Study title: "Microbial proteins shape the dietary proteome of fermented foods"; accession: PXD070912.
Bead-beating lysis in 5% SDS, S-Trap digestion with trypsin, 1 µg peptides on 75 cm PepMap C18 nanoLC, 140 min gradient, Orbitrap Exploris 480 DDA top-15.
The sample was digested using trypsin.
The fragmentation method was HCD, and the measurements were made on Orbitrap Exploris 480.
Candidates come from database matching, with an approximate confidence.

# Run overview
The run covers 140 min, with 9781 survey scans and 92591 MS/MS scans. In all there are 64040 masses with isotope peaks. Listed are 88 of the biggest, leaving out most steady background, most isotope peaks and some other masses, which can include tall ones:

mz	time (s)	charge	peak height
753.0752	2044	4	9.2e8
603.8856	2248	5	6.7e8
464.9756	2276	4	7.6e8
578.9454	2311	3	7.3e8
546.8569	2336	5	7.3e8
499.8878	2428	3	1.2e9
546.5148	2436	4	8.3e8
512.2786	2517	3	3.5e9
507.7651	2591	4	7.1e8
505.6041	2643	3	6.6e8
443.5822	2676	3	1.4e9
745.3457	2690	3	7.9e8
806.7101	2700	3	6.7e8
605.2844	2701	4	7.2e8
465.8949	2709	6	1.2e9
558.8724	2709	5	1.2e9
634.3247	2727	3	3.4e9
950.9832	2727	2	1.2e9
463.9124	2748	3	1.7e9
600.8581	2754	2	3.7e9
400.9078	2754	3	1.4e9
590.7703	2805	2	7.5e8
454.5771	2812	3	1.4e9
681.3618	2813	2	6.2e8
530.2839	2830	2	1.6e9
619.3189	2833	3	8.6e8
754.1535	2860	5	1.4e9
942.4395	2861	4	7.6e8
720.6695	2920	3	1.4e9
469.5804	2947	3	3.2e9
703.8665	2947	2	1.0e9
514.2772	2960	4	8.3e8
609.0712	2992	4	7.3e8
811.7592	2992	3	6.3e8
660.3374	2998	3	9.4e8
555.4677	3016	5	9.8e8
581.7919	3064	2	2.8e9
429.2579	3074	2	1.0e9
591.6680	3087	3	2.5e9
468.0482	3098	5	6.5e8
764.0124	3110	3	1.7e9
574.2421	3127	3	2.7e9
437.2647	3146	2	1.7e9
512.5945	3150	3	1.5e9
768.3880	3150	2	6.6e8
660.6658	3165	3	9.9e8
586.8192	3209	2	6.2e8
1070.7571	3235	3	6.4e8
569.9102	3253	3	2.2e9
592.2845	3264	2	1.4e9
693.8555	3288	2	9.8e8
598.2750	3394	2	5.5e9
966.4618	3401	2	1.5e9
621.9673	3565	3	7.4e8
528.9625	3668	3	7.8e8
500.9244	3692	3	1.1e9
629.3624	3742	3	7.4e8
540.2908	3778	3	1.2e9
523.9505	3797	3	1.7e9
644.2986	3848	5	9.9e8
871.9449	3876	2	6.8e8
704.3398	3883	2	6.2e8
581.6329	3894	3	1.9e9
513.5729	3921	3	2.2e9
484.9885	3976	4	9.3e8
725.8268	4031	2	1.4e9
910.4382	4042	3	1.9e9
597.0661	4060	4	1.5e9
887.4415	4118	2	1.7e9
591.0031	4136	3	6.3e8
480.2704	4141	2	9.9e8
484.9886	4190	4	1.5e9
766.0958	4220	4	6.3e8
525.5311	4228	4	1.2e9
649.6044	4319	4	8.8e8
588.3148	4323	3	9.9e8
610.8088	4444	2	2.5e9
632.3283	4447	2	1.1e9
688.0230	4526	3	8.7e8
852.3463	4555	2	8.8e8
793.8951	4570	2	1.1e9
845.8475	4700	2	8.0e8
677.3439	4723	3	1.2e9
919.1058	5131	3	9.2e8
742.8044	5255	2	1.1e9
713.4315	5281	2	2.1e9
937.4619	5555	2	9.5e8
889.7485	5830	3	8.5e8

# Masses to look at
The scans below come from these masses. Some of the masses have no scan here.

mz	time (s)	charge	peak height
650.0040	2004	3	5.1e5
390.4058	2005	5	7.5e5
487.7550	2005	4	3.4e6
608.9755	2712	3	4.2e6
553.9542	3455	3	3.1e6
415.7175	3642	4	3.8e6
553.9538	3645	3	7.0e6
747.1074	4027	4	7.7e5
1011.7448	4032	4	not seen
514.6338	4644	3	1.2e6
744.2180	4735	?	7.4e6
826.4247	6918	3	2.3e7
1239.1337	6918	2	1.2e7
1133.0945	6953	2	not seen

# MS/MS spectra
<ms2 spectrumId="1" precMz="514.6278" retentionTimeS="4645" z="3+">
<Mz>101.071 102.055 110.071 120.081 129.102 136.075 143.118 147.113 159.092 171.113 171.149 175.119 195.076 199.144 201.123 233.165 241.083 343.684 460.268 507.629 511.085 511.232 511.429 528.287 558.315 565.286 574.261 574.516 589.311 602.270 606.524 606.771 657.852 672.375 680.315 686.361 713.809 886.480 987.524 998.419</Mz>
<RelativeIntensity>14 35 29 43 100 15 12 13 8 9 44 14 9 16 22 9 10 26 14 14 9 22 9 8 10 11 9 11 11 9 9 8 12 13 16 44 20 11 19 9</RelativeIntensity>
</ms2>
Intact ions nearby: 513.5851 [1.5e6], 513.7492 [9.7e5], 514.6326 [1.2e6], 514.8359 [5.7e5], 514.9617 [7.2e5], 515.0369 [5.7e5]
Peptide matches:
1. VVDLKTSLPEWVR [99%]
Interpreted peaks:
  175.119 y1 +R
  460.268 y3 +WV
  589.311 y4 +E
  686.361 y5 +P
  343.684 y5++
  886.480 y7 +SL
  987.524 y8 +T
  558.315 y9++ +K
  672.375 y11++ +DL
  199.144 b2 +VV
  171.149 a2
  102.055 immonium E
  159.092 immonium W

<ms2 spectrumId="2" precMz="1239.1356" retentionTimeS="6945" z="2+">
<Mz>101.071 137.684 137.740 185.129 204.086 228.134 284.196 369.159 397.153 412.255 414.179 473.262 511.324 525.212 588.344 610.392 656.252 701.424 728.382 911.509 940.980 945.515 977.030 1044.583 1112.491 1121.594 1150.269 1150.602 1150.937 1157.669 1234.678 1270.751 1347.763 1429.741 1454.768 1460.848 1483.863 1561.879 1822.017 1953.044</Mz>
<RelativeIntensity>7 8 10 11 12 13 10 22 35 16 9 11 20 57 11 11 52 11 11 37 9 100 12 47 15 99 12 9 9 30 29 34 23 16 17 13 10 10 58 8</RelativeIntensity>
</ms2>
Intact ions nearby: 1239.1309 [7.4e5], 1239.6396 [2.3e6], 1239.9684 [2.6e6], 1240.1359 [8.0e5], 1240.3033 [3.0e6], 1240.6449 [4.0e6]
Peptide matches:
1. C(+39.99)GPVQMPYTLLLPSSKEGLTFR [35%]
Interpreted peaks:
  1121.594 y10
  1234.678 y11 +L
  1347.763 y12 +L
  1460.848 y13 +L
  1822.017 y16 +PYT
  911.509 y16++
  1953.044 y17 +M
  977.030 y17++
  397.153 b4
  525.212 b5 +Q
  656.252 b6 +M
  1112.491 b10-H2O
  369.159 a4
  228.134 int. VQ
  701.424 int. PYTLLL
  101.071 immonium Q

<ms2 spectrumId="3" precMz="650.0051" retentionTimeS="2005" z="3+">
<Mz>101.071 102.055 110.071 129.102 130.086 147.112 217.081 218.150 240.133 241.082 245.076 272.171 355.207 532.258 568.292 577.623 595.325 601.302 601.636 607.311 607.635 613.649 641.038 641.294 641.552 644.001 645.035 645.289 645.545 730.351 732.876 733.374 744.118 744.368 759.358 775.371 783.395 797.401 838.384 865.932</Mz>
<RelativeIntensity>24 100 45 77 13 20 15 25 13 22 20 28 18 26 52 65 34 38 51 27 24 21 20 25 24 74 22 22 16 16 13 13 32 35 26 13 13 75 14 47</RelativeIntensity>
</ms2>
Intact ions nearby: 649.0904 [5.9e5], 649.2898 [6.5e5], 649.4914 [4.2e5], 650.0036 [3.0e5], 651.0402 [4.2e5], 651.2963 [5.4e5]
Peptide matches:
1. ATARTEEERVIAHEHAK [90%]
Interpreted peaks:
  147.112 y1 +K
  218.150 y2 +A
  355.207 y3 +H
  595.325 y10++
  759.358 b7
  732.876 b13++
  797.401 b14++ +E
  865.932 b15++ +H
  129.102 y1-H2O
  130.086 y1-NH3
  644.001 parent-H2O+++
  102.055 immonium E
  110.071 immonium H
  733.374 b13++ 13C

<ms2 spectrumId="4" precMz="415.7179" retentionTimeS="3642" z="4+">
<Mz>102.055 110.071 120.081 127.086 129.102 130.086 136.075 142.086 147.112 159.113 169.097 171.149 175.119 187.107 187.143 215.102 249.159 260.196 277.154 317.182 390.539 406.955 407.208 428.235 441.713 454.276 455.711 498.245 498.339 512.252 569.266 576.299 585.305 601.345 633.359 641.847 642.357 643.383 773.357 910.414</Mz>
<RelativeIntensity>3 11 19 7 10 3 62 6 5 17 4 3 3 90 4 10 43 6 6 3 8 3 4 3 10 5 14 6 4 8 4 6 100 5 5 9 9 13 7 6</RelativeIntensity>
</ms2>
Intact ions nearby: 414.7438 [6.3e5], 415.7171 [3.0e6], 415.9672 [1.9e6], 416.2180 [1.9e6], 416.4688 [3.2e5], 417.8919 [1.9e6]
Peptide matches:
1. DVYLPRDEAFGHLK [99%]
Interpreted peaks:
  147.112 y1 +K
  260.196 y2 +L
  454.276 y4 +GH
  601.345 y5 +F
  585.305 y10++
  390.539 y10+++
  641.847 y11++ +L
  428.235 y11+++
  215.102 b2 +DV
  129.102 y1-H2O
  130.086 y1-NH3
  576.299 y10-H2O++
  187.107 a2
  249.159 int. YL-CO
  277.154 int. YL
  569.266 int. PRDEA
  102.055 immonium E
  110.071 immonium H
  120.081 immonium F
  136.075 immonium Y

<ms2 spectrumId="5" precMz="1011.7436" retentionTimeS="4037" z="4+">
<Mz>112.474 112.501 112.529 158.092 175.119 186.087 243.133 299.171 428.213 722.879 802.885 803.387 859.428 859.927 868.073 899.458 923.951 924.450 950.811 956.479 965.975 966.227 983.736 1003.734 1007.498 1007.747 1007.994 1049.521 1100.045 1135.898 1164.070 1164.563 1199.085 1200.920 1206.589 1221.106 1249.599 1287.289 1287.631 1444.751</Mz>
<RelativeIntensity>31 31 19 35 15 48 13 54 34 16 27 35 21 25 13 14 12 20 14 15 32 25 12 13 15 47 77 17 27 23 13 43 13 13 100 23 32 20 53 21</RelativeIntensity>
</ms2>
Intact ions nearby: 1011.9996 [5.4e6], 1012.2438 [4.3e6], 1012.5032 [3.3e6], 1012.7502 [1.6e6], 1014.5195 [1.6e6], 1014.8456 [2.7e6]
Peptide matches: not identified

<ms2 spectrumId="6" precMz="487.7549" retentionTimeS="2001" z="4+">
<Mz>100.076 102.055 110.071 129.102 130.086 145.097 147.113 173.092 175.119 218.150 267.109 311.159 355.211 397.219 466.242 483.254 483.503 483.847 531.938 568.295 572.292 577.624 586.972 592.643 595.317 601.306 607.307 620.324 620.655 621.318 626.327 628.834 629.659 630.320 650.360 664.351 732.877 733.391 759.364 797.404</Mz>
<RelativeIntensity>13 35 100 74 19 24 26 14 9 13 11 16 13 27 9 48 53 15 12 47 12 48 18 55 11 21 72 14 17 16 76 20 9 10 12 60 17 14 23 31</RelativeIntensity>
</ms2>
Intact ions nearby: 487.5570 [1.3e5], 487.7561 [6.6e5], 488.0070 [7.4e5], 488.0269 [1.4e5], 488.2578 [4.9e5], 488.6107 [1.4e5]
The same neutral mass as scan 3, at another charge and at about the same time. Shared peaks include scan 3's b7, b13++, b14++, y1, y2 and y3.
Peptide matches:
1. ATARTEEERVIAHEHAK [99%]
Interpreted peaks:
  147.113 y1 +K
  218.150 y2 +A
  355.211 y3 +H
  311.159 y5++ +HE
  397.219 y10+++
  592.643 y15+++
  626.327 y16+++ +T
  173.092 b2 +AT
  630.320 b6
  759.364 b7 +E
  572.292 b10++ +ERV
  628.834 b11++ +I
  664.351 b12++ +A
  732.877 b13++ +H
  797.404 b14++ +E
  531.938 b14+++
  577.624 b15+++ +H
  601.306 b16+++ +A
  129.102 y1-H2O
  130.086 y1-NH3
  466.242 y4-H2O
  620.324 b11-NH3++
  145.097 a2
  483.503 parent-NH3++++
  267.109 int. HE
  102.055 immonium E
  110.071 immonium H

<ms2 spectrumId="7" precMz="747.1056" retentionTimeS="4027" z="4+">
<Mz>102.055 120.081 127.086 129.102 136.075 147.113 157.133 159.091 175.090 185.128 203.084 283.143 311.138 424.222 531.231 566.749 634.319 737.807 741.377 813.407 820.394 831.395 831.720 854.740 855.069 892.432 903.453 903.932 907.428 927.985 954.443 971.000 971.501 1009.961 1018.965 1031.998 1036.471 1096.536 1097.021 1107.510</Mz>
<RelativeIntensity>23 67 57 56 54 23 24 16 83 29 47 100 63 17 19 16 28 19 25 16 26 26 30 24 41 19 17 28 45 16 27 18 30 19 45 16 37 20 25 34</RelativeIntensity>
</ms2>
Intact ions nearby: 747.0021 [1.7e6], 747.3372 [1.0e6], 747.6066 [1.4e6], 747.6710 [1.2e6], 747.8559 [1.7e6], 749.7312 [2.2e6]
Peptide matches:
1. TTQTANKAMETGKEGQEAAESWTEWAK at M+2 [85%]
Interpreted peaks:
  147.113 y1 +K
  634.319 y5
  820.394 y6 +W
  907.428 y7 +S
  1036.471 y8 +E
  1107.510 y9 +A
  954.443 y17++
  1018.965 y18++ +E
  129.102 y1-H2O
  1009.961 y18-H2O++
  102.055 immonium E
  159.091 immonium W

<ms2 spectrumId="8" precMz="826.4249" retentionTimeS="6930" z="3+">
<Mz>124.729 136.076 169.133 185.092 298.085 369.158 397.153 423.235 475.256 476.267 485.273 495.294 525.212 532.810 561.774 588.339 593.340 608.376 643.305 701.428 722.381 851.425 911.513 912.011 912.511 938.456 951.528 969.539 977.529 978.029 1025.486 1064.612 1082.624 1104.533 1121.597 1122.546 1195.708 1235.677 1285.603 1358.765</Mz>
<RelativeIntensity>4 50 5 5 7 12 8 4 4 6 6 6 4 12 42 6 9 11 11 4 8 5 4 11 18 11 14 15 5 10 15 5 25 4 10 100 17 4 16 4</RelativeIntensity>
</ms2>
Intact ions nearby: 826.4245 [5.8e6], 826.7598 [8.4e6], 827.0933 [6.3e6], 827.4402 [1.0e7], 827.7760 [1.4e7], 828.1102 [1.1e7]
Peptide matches:
1. C(+39.99)GPVQMPYTLLLPSSKEGLTFR [40%]
Interpreted peaks:
  423.235 y3 +TFR
  593.340 y5 +GL
  722.381 y6 +E
  1121.597 y10
  911.513 y16++
  298.085 b3 +C(+39.99)GP
  397.153 b4 +V
  525.212 b5 +Q
  369.158 a4
  475.256 int. PYTL
  588.339 int. PYTLL
  136.076 immonium Y

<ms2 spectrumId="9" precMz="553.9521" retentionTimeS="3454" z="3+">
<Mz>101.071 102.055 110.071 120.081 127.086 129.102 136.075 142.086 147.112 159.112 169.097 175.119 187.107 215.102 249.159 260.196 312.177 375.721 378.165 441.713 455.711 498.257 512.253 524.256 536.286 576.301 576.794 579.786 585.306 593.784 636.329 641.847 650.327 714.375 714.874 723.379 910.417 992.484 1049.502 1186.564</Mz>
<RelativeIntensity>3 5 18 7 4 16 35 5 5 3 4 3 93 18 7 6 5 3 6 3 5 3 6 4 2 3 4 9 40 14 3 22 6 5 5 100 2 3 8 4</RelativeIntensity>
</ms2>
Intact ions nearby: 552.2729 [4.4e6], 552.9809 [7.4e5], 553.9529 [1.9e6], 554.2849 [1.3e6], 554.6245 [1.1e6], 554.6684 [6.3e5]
Same neutral mass as scan 4, at another charge, but 3 min earlier. The peaks in common include scan 4's b2, y1, y2, y10++ and y11++.
Peptide matches:
1. DVYLPRDEAFGHLK [85%]
Interpreted peaks:
  147.112 y1 +K
  260.196 y2 +L
  585.306 y10++
  641.847 y11++ +L
  723.379 y12++ +Y
  215.102 b2 +DV
  378.165 b3 +Y
  129.102 y1-H2O
  576.301 y10-H2O++
  576.794 y10-NH3++
  714.375 y12-H2O++
  187.107 a2
  102.055 immonium E
  110.071 immonium H
  120.081 immonium F
  136.075 immonium Y
  714.874 y12-H2O++ 13C

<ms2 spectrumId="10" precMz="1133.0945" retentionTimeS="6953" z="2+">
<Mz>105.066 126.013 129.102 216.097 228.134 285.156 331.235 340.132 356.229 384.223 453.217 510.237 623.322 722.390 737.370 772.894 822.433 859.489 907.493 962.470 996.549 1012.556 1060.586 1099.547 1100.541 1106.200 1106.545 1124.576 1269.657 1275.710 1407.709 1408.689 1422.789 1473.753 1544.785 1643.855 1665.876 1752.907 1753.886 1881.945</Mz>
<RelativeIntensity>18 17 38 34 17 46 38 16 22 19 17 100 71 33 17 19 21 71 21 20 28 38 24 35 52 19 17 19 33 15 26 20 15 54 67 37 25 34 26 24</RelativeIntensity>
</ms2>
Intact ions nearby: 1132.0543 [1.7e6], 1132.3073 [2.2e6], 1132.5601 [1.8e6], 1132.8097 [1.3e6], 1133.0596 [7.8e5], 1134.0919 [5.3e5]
Peptide matches:
1. VANVESGGEFTISSAEEIIKAL at M+1 [60%]
Interpreted peaks:
  331.235 y3 +KAL
  1060.586 y10
  285.156 b3 +VAN
  384.223 b4 +V
  356.229 a4

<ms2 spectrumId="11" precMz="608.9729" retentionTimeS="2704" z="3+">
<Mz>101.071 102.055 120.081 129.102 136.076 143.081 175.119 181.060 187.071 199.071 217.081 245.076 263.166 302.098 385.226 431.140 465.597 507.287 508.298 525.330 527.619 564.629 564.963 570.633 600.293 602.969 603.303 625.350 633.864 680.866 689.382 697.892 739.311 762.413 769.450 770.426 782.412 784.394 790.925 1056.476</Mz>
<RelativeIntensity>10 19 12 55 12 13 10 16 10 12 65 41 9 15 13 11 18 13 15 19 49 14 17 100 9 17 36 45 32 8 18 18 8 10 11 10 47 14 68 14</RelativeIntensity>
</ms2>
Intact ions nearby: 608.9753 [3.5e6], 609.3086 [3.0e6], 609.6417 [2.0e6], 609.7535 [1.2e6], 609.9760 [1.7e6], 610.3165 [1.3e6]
Peptide matches:
1. DEGEQPRPFPFPRPR [99%]
Interpreted peaks:
  175.119 y1 +R
  525.330 y4 +PRP
  263.166 y4++
  769.450 y6 +PF
  385.226 y6++
  507.287 y8++ +PF
  633.864 y10++ +PR
  697.892 y11++ +Q
  762.413 y12++ +E
  790.925 y13++ +G
  527.619 y13+++
  570.633 y14+++ +E
  245.076 b2 +DE
  302.098 b3 +G
  431.140 b4 +E
  1056.476 b9
  508.298 y4-NH3
  625.350 y10-NH3++
  689.382 y11-NH3++
  782.412 y13-NH3++
  217.081 a2
  602.969 parent-H2O+++
  603.303 parent-NH3+++
  187.071 int. EG
  101.071 immonium Q
  102.055 immonium E
  120.081 immonium F

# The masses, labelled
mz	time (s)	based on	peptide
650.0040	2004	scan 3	ATARTEEERVIAHEHAK
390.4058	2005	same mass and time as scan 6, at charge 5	ATARTEEERVIAHEHAK
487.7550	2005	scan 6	ATARTEEERVIAHEHAK
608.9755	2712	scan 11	DEGEQPRPFPFPRPR
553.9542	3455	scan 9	DVYLPRDEAFGHLK
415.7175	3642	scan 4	DVYLPRDEAFGHLK
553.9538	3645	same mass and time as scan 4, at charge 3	DVYLPRDEAFGHLK
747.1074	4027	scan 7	TTQTANKAMETGKEGQEAAESWTEWAK at M+2
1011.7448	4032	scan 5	unlabelled
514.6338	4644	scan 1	VVDLKTSLPEWVR
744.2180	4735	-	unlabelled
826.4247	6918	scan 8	C(+39.99)GPVQMPYTLLLPSSKEGLTFR (only a guess)
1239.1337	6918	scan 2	C(+39.99)GPVQMPYTLLLPSSKEGLTFR (only a guess)
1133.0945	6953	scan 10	VANVESGGEFTISSAEEIIKAL at M+1 (uncertain)